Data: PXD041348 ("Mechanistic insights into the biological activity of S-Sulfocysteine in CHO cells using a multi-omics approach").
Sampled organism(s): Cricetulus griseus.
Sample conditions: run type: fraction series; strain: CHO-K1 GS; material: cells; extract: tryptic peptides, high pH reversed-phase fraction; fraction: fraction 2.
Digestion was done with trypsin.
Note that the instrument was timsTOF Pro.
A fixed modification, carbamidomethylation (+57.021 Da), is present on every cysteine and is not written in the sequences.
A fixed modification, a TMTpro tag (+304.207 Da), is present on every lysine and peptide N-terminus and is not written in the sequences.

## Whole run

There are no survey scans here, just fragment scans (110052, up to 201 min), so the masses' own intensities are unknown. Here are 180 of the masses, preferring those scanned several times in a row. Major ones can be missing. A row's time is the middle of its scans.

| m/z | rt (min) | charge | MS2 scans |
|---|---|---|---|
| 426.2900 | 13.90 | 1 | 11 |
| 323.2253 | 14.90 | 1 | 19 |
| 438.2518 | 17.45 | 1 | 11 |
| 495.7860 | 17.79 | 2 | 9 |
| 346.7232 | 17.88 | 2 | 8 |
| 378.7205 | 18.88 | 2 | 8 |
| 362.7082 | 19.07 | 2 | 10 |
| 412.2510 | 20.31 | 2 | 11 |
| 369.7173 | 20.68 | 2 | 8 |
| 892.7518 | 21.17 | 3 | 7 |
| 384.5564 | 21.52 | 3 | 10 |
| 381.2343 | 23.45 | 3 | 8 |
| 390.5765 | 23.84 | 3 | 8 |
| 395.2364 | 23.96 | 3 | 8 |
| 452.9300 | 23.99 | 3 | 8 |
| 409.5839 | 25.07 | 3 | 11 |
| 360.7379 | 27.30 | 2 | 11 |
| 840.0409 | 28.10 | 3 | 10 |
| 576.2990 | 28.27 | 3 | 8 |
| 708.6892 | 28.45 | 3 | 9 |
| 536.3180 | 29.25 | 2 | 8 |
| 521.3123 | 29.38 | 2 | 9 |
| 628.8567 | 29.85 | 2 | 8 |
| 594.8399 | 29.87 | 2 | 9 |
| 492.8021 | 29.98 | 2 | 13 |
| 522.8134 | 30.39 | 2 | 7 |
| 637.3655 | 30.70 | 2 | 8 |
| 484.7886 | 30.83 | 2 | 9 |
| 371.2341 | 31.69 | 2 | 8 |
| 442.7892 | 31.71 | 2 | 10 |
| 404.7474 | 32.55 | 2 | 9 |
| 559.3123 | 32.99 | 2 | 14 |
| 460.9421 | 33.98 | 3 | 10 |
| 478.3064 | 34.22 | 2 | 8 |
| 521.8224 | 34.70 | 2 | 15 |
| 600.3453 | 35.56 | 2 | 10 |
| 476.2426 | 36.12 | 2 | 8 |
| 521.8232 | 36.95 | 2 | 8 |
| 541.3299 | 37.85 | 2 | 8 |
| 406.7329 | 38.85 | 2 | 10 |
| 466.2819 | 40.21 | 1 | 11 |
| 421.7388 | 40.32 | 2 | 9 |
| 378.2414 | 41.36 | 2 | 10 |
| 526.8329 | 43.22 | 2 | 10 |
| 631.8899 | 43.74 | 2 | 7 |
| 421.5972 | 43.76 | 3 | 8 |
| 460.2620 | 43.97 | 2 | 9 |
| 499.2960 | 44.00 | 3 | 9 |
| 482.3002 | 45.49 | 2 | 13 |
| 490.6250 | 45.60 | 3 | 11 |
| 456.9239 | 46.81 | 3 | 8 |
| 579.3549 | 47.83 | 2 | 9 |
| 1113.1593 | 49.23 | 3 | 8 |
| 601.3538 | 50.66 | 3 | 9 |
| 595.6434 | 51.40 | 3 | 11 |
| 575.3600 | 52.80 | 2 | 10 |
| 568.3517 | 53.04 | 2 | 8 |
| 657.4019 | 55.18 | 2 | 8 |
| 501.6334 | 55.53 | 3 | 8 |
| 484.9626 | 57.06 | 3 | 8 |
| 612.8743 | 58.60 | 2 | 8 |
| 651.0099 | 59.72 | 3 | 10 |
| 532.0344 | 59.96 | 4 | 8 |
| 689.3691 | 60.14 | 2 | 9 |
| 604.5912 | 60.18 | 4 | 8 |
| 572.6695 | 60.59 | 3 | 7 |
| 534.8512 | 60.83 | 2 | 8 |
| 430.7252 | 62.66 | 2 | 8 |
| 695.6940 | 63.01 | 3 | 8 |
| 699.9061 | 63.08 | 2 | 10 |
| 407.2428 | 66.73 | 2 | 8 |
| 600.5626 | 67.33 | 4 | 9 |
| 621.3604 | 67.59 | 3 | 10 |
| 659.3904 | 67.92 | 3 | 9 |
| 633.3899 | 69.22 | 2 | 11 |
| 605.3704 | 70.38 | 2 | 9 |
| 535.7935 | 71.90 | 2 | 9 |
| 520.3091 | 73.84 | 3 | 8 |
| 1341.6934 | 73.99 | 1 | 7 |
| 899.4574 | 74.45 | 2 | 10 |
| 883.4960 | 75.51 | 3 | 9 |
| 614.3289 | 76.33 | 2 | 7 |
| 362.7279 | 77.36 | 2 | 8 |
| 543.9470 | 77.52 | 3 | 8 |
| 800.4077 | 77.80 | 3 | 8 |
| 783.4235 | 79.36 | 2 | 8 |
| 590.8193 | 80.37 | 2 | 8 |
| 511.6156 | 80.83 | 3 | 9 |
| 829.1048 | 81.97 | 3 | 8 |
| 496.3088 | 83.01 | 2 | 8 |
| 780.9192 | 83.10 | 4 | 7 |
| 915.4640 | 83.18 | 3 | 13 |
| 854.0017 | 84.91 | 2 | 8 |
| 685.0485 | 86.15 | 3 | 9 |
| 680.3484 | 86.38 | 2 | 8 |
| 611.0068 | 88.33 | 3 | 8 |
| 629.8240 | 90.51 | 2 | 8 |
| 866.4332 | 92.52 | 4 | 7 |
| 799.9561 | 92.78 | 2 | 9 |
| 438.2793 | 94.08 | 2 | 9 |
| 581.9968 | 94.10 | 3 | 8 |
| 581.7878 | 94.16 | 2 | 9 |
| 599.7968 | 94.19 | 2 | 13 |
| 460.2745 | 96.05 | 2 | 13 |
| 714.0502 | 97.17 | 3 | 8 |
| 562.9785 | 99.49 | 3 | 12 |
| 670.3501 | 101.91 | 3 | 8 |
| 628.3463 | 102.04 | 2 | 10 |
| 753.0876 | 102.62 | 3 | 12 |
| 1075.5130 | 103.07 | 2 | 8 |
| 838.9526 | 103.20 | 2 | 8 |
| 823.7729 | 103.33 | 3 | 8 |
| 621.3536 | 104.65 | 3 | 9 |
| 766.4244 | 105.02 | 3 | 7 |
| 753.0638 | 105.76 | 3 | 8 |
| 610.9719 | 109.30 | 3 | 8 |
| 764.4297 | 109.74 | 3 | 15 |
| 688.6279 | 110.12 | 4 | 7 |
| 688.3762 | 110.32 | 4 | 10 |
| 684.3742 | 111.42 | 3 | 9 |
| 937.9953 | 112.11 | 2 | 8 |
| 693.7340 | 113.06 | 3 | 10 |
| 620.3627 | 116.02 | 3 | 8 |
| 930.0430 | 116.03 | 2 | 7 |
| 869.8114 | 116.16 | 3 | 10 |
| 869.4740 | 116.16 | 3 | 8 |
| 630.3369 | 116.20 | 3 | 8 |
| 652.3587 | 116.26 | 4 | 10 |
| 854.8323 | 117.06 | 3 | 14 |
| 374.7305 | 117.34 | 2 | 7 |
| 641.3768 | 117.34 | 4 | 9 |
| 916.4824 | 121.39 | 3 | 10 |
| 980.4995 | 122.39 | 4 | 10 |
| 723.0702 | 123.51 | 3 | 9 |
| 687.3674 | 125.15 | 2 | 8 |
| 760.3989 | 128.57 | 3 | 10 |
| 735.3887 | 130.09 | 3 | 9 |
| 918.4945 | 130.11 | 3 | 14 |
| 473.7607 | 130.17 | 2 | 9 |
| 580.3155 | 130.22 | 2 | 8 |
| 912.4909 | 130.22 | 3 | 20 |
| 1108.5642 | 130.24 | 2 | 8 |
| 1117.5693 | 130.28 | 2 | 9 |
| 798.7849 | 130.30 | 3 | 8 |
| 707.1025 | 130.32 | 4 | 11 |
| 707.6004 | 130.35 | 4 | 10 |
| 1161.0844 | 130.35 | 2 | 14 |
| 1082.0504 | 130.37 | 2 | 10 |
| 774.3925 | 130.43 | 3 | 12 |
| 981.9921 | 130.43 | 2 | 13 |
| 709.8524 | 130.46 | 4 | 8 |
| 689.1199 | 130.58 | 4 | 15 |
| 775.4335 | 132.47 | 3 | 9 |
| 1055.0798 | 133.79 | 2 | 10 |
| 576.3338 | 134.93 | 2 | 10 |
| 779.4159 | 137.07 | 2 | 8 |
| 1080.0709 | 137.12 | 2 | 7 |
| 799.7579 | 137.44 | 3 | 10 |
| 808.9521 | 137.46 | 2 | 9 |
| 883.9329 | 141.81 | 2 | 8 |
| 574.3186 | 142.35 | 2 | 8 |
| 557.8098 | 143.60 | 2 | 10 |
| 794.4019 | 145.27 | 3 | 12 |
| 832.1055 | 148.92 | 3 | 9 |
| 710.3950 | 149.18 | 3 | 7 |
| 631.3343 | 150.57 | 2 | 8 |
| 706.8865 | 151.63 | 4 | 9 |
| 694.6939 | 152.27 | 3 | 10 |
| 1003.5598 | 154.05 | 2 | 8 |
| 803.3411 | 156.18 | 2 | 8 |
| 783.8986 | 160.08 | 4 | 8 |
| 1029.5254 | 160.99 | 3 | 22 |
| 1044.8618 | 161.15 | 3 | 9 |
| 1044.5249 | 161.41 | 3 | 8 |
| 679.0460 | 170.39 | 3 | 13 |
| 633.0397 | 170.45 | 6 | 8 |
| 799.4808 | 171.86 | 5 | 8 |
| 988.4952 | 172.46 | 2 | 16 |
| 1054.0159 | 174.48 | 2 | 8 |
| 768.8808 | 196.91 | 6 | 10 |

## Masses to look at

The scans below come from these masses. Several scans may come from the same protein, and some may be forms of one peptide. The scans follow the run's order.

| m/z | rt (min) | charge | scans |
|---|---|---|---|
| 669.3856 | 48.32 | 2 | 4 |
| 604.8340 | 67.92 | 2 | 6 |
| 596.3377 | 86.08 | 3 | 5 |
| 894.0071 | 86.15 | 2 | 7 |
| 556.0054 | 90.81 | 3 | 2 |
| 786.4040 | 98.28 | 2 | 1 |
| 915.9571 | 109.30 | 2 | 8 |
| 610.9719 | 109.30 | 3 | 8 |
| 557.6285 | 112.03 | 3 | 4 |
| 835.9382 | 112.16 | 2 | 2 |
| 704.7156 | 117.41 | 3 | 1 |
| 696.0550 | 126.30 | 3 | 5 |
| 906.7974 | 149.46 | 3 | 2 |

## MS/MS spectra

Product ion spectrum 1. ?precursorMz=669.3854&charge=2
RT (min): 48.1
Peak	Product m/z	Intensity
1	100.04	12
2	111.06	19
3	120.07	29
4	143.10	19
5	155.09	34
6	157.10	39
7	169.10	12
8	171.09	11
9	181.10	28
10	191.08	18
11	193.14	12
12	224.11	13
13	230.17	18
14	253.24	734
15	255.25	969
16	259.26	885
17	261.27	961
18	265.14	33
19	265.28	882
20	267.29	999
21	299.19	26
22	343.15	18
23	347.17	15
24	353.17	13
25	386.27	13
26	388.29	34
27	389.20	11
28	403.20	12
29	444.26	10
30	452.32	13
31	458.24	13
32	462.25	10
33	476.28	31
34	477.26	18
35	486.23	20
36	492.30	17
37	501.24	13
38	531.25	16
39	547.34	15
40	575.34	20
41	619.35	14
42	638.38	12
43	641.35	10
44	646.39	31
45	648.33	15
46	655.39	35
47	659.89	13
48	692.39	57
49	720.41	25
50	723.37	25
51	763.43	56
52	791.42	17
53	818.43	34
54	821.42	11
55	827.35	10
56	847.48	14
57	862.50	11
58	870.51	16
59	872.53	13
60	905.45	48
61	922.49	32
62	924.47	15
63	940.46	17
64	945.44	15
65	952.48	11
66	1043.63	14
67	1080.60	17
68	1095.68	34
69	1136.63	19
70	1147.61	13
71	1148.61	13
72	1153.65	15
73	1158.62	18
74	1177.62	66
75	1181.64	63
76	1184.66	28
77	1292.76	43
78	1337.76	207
Assignment: GNVAGDS[Dehydrated]K
ID confidence: tentative
Source protein: Elongation factor 1-alpha 1 (EEF1A1, P62629), if the peptide is right
Peak identities: 476.28 = b2 | 646.39 = b4 | 692.39 = y4 | 763.43 = y5 | 818.43 = b6 | 862.50 = y6

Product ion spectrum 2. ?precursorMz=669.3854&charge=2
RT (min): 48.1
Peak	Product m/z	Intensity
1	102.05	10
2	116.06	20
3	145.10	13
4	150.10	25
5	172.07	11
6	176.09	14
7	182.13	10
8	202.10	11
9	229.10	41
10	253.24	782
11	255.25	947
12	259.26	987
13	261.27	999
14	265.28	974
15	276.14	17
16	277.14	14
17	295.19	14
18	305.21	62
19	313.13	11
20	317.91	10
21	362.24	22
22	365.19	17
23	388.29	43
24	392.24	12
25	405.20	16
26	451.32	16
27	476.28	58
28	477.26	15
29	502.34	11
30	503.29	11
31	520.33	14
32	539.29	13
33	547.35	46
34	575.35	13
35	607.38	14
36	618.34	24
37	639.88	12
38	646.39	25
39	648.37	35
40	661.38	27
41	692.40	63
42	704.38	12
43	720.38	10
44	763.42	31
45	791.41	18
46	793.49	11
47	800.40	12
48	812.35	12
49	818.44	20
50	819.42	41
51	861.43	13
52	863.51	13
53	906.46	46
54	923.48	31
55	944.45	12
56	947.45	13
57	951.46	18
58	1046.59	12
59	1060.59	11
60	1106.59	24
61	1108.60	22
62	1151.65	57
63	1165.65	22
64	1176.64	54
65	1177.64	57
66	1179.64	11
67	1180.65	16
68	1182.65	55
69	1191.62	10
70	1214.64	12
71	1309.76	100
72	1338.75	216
Assignment: GNVAGDS[Dehydrated]K
ID confidence: tentative
Source protein: Elongation factor 1-alpha 1 (EEF1A1, P62629), if the peptide is right
Peak identities: 362.24 = b1 | 451.32 = y1 | 476.28 = b2 | 502.34 = y2-18 | 520.33 = y2 | 547.35 = a3 | 575.35 = b3 | 618.34 = y3-17 | 646.39 = b4 | 692.40 = y4 | 763.42 = y5 | 818.44 = b6

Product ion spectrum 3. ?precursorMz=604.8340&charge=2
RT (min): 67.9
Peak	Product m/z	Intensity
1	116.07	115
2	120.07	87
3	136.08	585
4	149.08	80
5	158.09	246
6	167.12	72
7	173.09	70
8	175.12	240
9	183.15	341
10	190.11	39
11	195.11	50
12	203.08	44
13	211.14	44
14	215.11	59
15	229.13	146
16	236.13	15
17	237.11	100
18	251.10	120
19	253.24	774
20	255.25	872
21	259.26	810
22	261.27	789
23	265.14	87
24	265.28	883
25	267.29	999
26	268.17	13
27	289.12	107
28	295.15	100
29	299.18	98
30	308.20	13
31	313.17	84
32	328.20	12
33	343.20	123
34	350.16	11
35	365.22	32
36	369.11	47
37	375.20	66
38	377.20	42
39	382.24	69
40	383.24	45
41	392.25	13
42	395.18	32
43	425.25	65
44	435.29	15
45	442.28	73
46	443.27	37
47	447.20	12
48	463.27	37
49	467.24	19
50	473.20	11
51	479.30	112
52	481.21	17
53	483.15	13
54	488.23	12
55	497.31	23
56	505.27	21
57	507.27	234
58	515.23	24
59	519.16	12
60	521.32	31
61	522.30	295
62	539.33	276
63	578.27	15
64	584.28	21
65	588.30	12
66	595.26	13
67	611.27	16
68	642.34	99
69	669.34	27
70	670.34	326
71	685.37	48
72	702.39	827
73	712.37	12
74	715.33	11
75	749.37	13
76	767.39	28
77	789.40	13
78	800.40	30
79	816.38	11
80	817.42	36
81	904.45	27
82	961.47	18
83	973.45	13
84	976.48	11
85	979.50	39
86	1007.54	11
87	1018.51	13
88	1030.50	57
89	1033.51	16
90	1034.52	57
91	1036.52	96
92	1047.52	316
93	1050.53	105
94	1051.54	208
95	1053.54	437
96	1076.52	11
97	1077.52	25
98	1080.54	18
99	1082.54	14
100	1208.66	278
Assignment: SDYPPLGR
ID confidence: confident
Source protein: Elongation factor 1-alpha 1 (EEF1A1, P62629)
Peak identities: 136.08 = imm. Y | 158.09 = y1-17 | 175.12 = y1 | 215.11 = y2-17 | 268.17 = int PLG | 308.20 = int PPL | 328.20 = y3-17 | 365.22 = int PPLG | 392.25 = b1 | 425.25 = y4-17 | 442.28 = y4 | 507.27 = b2 | 522.30 = y5-17 | 539.33 = y5 | 642.34 = a3 | 670.34 = b3 | 685.37 = y6-17 | 702.39 = y6 | 767.39 = b4 | 800.40 = y7-17 | 817.42 = y7 | 1208.66 = precursor

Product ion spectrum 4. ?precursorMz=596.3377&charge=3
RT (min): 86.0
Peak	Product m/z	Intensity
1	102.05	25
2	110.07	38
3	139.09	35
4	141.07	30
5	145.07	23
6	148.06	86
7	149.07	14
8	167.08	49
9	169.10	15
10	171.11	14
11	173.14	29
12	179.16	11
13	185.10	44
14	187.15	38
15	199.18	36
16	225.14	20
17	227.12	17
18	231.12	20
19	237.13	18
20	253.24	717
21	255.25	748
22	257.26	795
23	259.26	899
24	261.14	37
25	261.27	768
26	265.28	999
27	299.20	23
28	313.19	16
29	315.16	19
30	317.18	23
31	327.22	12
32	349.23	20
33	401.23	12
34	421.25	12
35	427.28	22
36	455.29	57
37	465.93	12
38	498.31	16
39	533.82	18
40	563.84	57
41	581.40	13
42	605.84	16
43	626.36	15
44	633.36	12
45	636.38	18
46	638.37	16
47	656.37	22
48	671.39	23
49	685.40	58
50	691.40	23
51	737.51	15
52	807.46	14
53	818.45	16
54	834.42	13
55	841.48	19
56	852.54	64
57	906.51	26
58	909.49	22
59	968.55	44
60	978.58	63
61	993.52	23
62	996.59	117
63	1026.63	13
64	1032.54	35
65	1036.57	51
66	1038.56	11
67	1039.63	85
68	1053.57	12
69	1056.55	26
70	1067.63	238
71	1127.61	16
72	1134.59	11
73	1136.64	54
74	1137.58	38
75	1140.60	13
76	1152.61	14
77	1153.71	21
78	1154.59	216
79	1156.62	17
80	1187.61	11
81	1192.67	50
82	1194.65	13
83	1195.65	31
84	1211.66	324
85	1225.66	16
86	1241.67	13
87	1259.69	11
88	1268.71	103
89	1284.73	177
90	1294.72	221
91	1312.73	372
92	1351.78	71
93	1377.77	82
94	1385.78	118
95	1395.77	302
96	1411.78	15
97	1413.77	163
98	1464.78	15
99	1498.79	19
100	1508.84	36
Assignment: KDGSASGTTLLE
ID confidence: confident
Source protein: Elongation factor 1-alpha 1 (EEF1A1, P62629)
Peak identities: 102.05 = imm. E | 148.06 = y1 | 261.14 = y2 | 455.29 = b3^2 | 633.36 = y6 | 737.51 = b1 | 852.54 = b2 | 978.58 = b4-18 | 996.59 = b4 | 1039.63 = a5 | 1067.63 = b5 | 1136.64 = b6-18 | 1194.65 = b7-17 | 1294.72 = b8-18 | 1312.73 = b8 | 1385.78 = a9 | 1395.77 = b9-18 | 1413.77 = b9 | 1508.84 = b10-18

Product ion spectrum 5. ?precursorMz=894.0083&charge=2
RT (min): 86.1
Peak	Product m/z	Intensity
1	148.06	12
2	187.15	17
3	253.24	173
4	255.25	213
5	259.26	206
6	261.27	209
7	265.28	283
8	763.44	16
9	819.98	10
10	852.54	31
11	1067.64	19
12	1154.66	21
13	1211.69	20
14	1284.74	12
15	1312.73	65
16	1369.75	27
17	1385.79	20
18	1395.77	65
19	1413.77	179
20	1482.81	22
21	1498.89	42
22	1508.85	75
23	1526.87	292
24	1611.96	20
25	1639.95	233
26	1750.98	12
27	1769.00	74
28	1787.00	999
Same neutral mass as scan 4, at another charge and at about the same time. Shared peaks include that scan's b2, b5, b8, b9 and y1.
Assignment: KDGSASGTTLLE
ID confidence: confident
Source protein: Elongation factor 1-alpha 1 (EEF1A1, P62629)
Peak identities: 148.06 = y1 | 852.54 = b2 | 1067.64 = b5 | 1154.66 = b6 | 1211.69 = b7 | 1284.74 = a8 | 1312.73 = b8 | 1385.79 = a9 | 1395.77 = b9-18 | 1413.77 = b9 | 1508.85 = b10-18 | 1526.87 = b10 | 1611.96 = a11 | 1639.95 = b11 | 1787.00 = precursor

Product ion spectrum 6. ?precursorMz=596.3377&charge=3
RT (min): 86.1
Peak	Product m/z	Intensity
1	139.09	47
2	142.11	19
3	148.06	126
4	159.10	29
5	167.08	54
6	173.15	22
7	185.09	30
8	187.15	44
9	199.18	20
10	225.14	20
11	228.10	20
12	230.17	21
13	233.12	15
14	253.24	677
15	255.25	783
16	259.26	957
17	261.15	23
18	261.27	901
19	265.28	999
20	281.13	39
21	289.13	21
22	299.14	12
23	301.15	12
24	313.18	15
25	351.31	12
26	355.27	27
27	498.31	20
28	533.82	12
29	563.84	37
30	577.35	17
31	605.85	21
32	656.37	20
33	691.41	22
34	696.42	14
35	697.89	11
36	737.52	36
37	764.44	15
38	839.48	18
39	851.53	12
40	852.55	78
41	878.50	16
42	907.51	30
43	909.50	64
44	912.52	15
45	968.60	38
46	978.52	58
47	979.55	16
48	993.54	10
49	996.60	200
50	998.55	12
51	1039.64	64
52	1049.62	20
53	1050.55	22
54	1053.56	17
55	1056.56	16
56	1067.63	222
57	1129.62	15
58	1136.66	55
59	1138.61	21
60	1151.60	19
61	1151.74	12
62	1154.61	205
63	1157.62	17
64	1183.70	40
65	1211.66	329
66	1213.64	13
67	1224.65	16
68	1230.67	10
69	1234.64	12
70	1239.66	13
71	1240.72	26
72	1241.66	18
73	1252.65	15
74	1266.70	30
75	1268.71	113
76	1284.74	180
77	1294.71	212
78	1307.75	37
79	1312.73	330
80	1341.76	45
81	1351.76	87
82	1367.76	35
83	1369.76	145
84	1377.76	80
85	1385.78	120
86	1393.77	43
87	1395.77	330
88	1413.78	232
The same precursor as scan 4 and at about the same time. Shared peaks include scan 4's b1, b2, b4, b5, b8, b9, y1 and y2.
Assignment: KDGSASGTTLLE
ID confidence: confident
Source protein: Elongation factor 1-alpha 1 (EEF1A1, P62629)
Peak identities: 148.06 = y1 | 261.15 = y2 | 737.52 = b1 | 852.55 = b2 | 968.60 = a4 | 996.60 = b4 | 1039.64 = a5 | 1049.62 = b5-18 | 1067.63 = b5 | 1136.66 = b6-18 | 1284.74 = a8 | 1294.71 = b8-18 | 1312.73 = b8 | 1395.77 = b9-18 | 1413.78 = b9

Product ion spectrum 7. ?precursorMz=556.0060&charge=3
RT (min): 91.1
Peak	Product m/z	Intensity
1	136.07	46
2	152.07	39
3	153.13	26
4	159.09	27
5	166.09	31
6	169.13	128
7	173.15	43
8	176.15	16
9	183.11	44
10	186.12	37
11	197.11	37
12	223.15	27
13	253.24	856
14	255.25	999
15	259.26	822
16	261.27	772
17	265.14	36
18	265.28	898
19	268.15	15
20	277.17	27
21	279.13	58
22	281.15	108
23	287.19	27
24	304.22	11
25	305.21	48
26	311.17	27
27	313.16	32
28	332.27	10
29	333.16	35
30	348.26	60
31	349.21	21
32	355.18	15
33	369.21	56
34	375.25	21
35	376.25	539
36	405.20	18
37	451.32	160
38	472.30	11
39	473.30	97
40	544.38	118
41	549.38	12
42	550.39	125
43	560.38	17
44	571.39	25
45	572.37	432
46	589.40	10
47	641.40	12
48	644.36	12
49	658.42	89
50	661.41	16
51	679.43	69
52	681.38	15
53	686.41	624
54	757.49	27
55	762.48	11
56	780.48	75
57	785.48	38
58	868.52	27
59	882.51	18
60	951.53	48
Assignment: APVNVTTEVK
ID confidence: confident
Source protein: Elongation factor 1-alpha 1 (EEF1A1, P62629)
Peak identities: 305.21 = intact tag | 311.17 = int PVN | 348.26 = a1 | 376.25 = b1 | 451.32 = y1 | 473.30 = b2 | 544.38 = a3 | 550.39 = y2 | 572.37 = b3 | 658.42 = a4 | 661.41 = y3-18 | 679.43 = y3 | 686.41 = b4 | 780.48 = y4 | 785.48 = b5 | 868.52 = b6-18

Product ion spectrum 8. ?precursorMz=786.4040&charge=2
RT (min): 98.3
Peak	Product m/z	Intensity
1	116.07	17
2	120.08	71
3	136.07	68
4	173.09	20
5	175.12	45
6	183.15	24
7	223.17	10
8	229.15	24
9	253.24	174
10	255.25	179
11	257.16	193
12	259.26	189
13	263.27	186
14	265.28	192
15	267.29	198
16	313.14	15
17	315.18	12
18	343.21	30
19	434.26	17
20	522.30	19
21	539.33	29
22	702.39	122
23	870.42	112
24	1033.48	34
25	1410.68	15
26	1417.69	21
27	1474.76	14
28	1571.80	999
Against scan 3, this peptide measures about 363.14 Da heavier. Recurring here: that scan's y1, y5 and y6. Moved by the same mass: that scan's b2 to 870.42 (b5 here), b3 to 1033.48 (b6 here).
Assignment: ESFSDYPPLGR
ID confidence: fairly confident
Source protein: Elongation factor 1-alpha 1 (EEF1A1, P62629)
Peak identities: 120.08 = imm. F | 136.07 = imm. Y | 175.12 = y1 | 434.26 = b1 | 522.30 = y5-17 | 539.33 = y5 | 702.39 = y6 | 870.42 = b5 | 1033.48 = b6 | 1571.80 = precursor

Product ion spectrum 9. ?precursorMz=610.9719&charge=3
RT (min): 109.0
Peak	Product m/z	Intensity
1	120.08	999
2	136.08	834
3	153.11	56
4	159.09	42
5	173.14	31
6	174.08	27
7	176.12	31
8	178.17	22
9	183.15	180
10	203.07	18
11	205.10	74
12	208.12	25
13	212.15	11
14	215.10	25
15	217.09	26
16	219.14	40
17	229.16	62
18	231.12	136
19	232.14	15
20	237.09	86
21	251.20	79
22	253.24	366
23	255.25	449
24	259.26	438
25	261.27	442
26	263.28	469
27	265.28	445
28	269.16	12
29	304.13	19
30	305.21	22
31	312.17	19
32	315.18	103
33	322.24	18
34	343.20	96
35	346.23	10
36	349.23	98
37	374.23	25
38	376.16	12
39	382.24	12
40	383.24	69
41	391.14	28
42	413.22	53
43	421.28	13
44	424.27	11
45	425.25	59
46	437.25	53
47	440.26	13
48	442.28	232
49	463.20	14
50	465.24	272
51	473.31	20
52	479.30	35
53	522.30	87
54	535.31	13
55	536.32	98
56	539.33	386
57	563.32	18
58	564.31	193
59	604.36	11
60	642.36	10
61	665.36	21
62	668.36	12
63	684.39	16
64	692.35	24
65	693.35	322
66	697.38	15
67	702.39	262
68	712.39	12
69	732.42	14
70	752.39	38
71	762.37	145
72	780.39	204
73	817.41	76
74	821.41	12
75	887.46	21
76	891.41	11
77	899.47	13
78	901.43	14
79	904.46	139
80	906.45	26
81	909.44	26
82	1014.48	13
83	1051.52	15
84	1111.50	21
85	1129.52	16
Compared with scan 8, the neutral mass is about 259.10 Da heavier. The peaks in common include that scan's y5 and y6. Moved by the same mass: that scan's b1 to 693.35 (b3 here), b5 to 1129.52 (b7 here).
Assignment: CVESFSDYPPLGR
ID confidence: confident
Source protein: Elongation factor 1-alpha 1 (EEF1A1, P62629)
Peak identities: 120.08 = imm. F | 136.08 = imm. Y | 232.14 = y2 | 305.21 = intact tag | 425.25 = y4-17 | 437.25 = a1 | 442.28 = y4 | 465.24 = b1 | 522.30 = y5-17 | 536.32 = a2 | 539.33 = y5 | 564.31 = b2 | 665.36 = a3 | 693.35 = b3 | 702.39 = y6 | 752.39 = a4 | 762.37 = b4-18 | 780.39 = b4 | 817.41 = y7 | 904.46 = y8 | 909.44 = b5-18 | 1014.48 = b6 | 1051.52 = y9 | 1111.50 = b7-18 | 1129.52 = b7

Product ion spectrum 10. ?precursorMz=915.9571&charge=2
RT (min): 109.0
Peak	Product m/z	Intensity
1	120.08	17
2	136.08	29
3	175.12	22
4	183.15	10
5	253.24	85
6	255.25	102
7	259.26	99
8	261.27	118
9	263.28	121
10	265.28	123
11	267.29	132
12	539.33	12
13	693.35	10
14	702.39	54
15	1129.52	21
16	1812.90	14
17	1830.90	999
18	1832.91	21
The same neutral mass as scan 9, at another charge and at about the same time. The peaks in common include that scan's b3, b7, y5 and y6.
Assignment: CVESFSDYPPLGR
ID confidence: fairly confident
Source protein: Elongation factor 1-alpha 1 (EEF1A1, P62629)
Peak identities: 120.08 = imm. F | 136.08 = imm. Y | 175.12 = y1 | 539.33 = y5 | 693.35 = b3 | 702.39 = y6 | 1129.52 = b7 | 1830.90 = precursor

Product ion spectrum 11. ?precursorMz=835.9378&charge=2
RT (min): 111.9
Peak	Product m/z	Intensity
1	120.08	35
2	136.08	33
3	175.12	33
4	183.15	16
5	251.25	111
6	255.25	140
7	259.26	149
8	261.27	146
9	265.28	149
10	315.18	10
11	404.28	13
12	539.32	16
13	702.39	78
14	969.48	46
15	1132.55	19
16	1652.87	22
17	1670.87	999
Against scan 8, this peptide measures about 99.07 Da heavier. Shared peaks include scan 8's y1, y5 and y6. Moved by the same mass: scan 8's b5 to 969.48 (b6 here), b6 to 1132.55 (b7 here).
Assignment: VESFSDYPPLGR
ID confidence: fairly confident
Source protein: Elongation factor 1-alpha 1 (EEF1A1, P62629)
Peak identities: 120.08 = imm. F | 136.08 = imm. Y | 175.12 = y1 | 404.28 = b1 | 539.32 = y5 | 702.39 = y6 | 969.48 = b6 | 1132.55 = b7 | 1670.87 = precursor

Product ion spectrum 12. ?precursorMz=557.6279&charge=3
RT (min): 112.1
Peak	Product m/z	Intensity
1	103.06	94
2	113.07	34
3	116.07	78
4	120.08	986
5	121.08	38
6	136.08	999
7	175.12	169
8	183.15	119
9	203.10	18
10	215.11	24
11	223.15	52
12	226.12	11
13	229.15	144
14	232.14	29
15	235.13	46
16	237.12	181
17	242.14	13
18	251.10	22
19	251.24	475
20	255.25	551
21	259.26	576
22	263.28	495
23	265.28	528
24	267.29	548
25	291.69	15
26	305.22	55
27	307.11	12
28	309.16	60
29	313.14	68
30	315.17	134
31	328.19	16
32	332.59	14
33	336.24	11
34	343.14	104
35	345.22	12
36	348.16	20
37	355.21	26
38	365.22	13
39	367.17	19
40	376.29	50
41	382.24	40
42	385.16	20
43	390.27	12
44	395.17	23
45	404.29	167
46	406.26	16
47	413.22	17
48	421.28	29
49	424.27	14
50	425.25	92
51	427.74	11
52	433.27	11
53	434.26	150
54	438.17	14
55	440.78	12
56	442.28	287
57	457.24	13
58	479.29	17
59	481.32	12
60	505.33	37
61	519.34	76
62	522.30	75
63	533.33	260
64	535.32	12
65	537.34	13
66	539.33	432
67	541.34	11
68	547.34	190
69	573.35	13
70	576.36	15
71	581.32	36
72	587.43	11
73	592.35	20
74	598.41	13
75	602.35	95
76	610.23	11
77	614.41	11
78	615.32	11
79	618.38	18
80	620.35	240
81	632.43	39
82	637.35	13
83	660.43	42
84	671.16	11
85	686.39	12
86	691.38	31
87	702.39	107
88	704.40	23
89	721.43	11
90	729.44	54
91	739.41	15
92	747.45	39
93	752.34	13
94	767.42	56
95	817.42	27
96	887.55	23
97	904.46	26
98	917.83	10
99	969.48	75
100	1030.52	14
Same neutral mass as scan 11, in a different charge state and at about the same time. The peaks in common include that scan's b1, b6, y1, y5 and y6.
Assignment: VESFSDYPPLGR
ID confidence: confident
Source protein: Elongation factor 1-alpha 1 (EEF1A1, P62629)
Peak identities: 120.08 = imm. F | 136.08 = imm. Y | 175.12 = y1 | 215.11 = y2-17 | 232.14 = y2 | 345.22 = y3 | 365.22 = int PPLG | 376.29 = a1 | 404.29 = b1 | 425.25 = y4-17 | 442.28 = y4 | 505.33 = a2 | 522.30 = y5-17 | 533.33 = b2 | 539.33 = y5 | 592.35 = a3 | 602.35 = b3-18 | 620.35 = b3 | 702.39 = y6 | 767.42 = b4 | 817.42 = y7 | 904.46 = y8 | 969.48 = b6

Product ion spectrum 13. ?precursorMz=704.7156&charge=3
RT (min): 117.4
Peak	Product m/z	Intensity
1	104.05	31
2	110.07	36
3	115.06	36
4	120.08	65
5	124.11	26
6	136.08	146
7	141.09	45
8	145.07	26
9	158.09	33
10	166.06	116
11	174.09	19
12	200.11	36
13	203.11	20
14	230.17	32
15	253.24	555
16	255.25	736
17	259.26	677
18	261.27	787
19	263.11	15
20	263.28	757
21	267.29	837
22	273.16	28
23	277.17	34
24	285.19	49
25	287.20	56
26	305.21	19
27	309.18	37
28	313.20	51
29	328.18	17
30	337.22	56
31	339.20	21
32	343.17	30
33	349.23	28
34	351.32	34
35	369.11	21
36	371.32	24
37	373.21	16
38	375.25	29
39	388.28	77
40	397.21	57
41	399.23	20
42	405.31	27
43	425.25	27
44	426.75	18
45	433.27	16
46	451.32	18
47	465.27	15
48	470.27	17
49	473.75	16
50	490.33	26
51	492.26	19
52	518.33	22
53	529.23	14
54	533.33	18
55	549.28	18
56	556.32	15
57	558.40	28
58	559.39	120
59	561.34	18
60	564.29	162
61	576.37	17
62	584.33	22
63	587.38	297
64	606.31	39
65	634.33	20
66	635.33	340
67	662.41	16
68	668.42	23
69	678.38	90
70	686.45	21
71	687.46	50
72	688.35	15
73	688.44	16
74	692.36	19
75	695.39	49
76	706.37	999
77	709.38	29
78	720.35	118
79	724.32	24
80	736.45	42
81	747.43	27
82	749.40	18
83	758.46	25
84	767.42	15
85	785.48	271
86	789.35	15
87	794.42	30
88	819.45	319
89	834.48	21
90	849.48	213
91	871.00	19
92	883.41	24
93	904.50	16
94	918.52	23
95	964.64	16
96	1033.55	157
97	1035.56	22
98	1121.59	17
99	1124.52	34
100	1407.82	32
Assignment: SGDAAIVDMVPGKPM[Oxidation]
ID confidence: leaning
Runners-up: SGDAAIVDMVP[Oxidation]GKPM (doubtful)
Same sequence; the site is what is uncertain.
Source protein: Elongation factor 1-alpha 1 (EEF1A1, P62629)
Peak identities for the leading candidate: 104.05 = imm. M | 263.11 = y2 | 305.21 = intact tag | 328.18 = int IVD | 399.23 = int AIVD | 425.25 = y5^2 | 564.29 = b3 | 587.38 = int PGK | 635.33 = b4 | 678.38 = y3-17 | 688.35 = b5-18 | 706.37 = b5 | 785.48 = y5-64 | 819.45 = b6 | 849.48 = y5 | 918.52 = b7 | 1033.55 = b8

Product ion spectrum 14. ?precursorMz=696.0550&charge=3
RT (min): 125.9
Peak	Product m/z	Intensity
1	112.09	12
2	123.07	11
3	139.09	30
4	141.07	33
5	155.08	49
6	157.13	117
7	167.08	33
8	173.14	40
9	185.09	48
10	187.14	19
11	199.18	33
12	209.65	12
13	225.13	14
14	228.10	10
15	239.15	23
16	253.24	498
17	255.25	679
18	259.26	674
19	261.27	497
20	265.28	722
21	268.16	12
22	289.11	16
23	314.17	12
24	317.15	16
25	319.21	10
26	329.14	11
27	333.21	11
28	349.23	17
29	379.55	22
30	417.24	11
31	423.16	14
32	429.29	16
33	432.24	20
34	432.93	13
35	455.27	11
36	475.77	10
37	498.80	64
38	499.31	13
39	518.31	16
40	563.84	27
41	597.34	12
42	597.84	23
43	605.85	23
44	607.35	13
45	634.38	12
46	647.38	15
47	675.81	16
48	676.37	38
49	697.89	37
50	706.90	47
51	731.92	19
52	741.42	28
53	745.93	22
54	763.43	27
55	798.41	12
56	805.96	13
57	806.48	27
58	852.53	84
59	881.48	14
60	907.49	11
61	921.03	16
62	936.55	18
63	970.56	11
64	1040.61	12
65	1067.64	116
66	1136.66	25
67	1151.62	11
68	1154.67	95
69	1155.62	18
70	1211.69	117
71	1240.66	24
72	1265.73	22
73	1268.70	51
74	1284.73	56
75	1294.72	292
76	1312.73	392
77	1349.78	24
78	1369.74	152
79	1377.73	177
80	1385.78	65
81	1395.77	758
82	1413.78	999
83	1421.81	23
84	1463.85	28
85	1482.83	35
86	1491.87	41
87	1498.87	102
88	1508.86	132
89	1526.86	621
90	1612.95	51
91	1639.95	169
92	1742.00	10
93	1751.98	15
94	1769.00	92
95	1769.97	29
Against scan 5, the neutral mass is about 299.14 Da heavier. The peaks in common include that scan's b2, b5, b6, b7, b8, b9, b10 and b11.
Assignment: KDGSASGTTLLEALD
ID confidence: confident
Source protein: Elongation factor 1-alpha 1 (EEF1A1, P62629)
Peak identities: 314.17 = int LEA | 498.80 = b4^2 | 597.34 = b7-18^2 | 597.84 = b7-17^2 | 852.53 = b2 | 1067.64 = b5 | 1136.66 = b6-18 | 1154.67 = b6 | 1211.69 = b7 | 1294.72 = b8-18 | 1312.73 = b8 | 1395.77 = b9-18 | 1413.78 = b9 | 1498.87 = a10 | 1508.86 = b10-18 | 1526.86 = b10 | 1639.95 = b11 | 1751.98 = b12-17 | 1769.00 = b12

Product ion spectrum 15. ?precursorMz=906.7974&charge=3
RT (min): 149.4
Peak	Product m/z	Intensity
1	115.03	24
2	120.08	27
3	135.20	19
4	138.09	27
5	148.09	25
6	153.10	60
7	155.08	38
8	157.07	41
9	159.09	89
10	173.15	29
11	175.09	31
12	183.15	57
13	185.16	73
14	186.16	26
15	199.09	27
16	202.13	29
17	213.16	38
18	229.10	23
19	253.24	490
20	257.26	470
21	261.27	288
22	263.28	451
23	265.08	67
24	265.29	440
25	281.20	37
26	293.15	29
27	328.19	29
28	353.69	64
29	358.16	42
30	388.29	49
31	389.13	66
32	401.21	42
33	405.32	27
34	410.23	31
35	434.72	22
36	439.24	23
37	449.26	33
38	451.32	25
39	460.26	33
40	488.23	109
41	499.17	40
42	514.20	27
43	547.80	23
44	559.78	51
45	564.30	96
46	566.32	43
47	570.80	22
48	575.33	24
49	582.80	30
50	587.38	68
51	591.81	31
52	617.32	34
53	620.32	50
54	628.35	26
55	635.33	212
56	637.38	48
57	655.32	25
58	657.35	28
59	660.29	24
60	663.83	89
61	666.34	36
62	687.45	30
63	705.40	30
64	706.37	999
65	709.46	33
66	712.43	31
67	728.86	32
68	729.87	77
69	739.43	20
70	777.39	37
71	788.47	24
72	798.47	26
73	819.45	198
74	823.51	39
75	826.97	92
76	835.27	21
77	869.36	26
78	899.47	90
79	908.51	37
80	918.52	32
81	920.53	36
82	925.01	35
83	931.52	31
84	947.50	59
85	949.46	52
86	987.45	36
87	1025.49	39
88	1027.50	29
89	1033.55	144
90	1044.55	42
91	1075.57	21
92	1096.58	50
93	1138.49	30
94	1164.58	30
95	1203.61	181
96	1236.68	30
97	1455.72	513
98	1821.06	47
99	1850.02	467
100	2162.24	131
Assignment: SGDAAIVDMVPGKPMCVESF
ID confidence: confident
Source protein: Elongation factor 1-alpha 1 (EEF1A1, P62629)
Peak identities: 389.13 = int PMC | 449.26 = b2 | 564.30 = b3 | 587.38 = int PGK | 617.32 = b4-18 | 635.33 = b4 | 706.37 = b5 | 819.45 = b6 | 869.36 = y7 | 918.52 = b7 | 1033.55 = b8 | 1164.58 = b9 | 1455.72 = y10 | 1850.02 = b13

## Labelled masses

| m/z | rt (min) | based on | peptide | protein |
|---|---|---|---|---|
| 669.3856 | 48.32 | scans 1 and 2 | GNVAGDS[Dehydrated]K (only a guess) | EEF1A1, if the peptide is right |
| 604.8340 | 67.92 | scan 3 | SDYPPLGR | EEF1A1 |
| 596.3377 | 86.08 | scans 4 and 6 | KDGSASGTTLLE | EEF1A1 |
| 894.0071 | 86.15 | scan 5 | KDGSASGTTLLE | EEF1A1 |
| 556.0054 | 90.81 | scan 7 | APVNVTTEVK | EEF1A1 |
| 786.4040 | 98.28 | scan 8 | ESFSDYPPLGR | EEF1A1 |
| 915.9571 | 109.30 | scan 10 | CVESFSDYPPLGR | EEF1A1 |
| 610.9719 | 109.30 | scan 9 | CVESFSDYPPLGR | EEF1A1 |
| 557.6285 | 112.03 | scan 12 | VESFSDYPPLGR | EEF1A1 |
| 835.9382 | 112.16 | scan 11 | VESFSDYPPLGR | EEF1A1 |
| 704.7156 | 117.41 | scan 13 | SGDAAIVDMVPGKPM[Oxidation] (site uncertain) | EEF1A1 |
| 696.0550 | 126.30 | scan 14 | KDGSASGTTLLEALD | EEF1A1 |
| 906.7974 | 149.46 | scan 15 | SGDAAIVDMVPGKPMCVESF | EEF1A1 |

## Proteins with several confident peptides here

- Scans 3, 4, 5, 6, 7, 8, 9, 10, 11, 12, 13, 14 and 15: 9 peptides of Elongation factor 1-alpha 1 (EEF1A1, P62629). These scans cover residues 219-233, 281-290 and 396-423 of its 462 residues. Scans 1 and 2 may belong here too.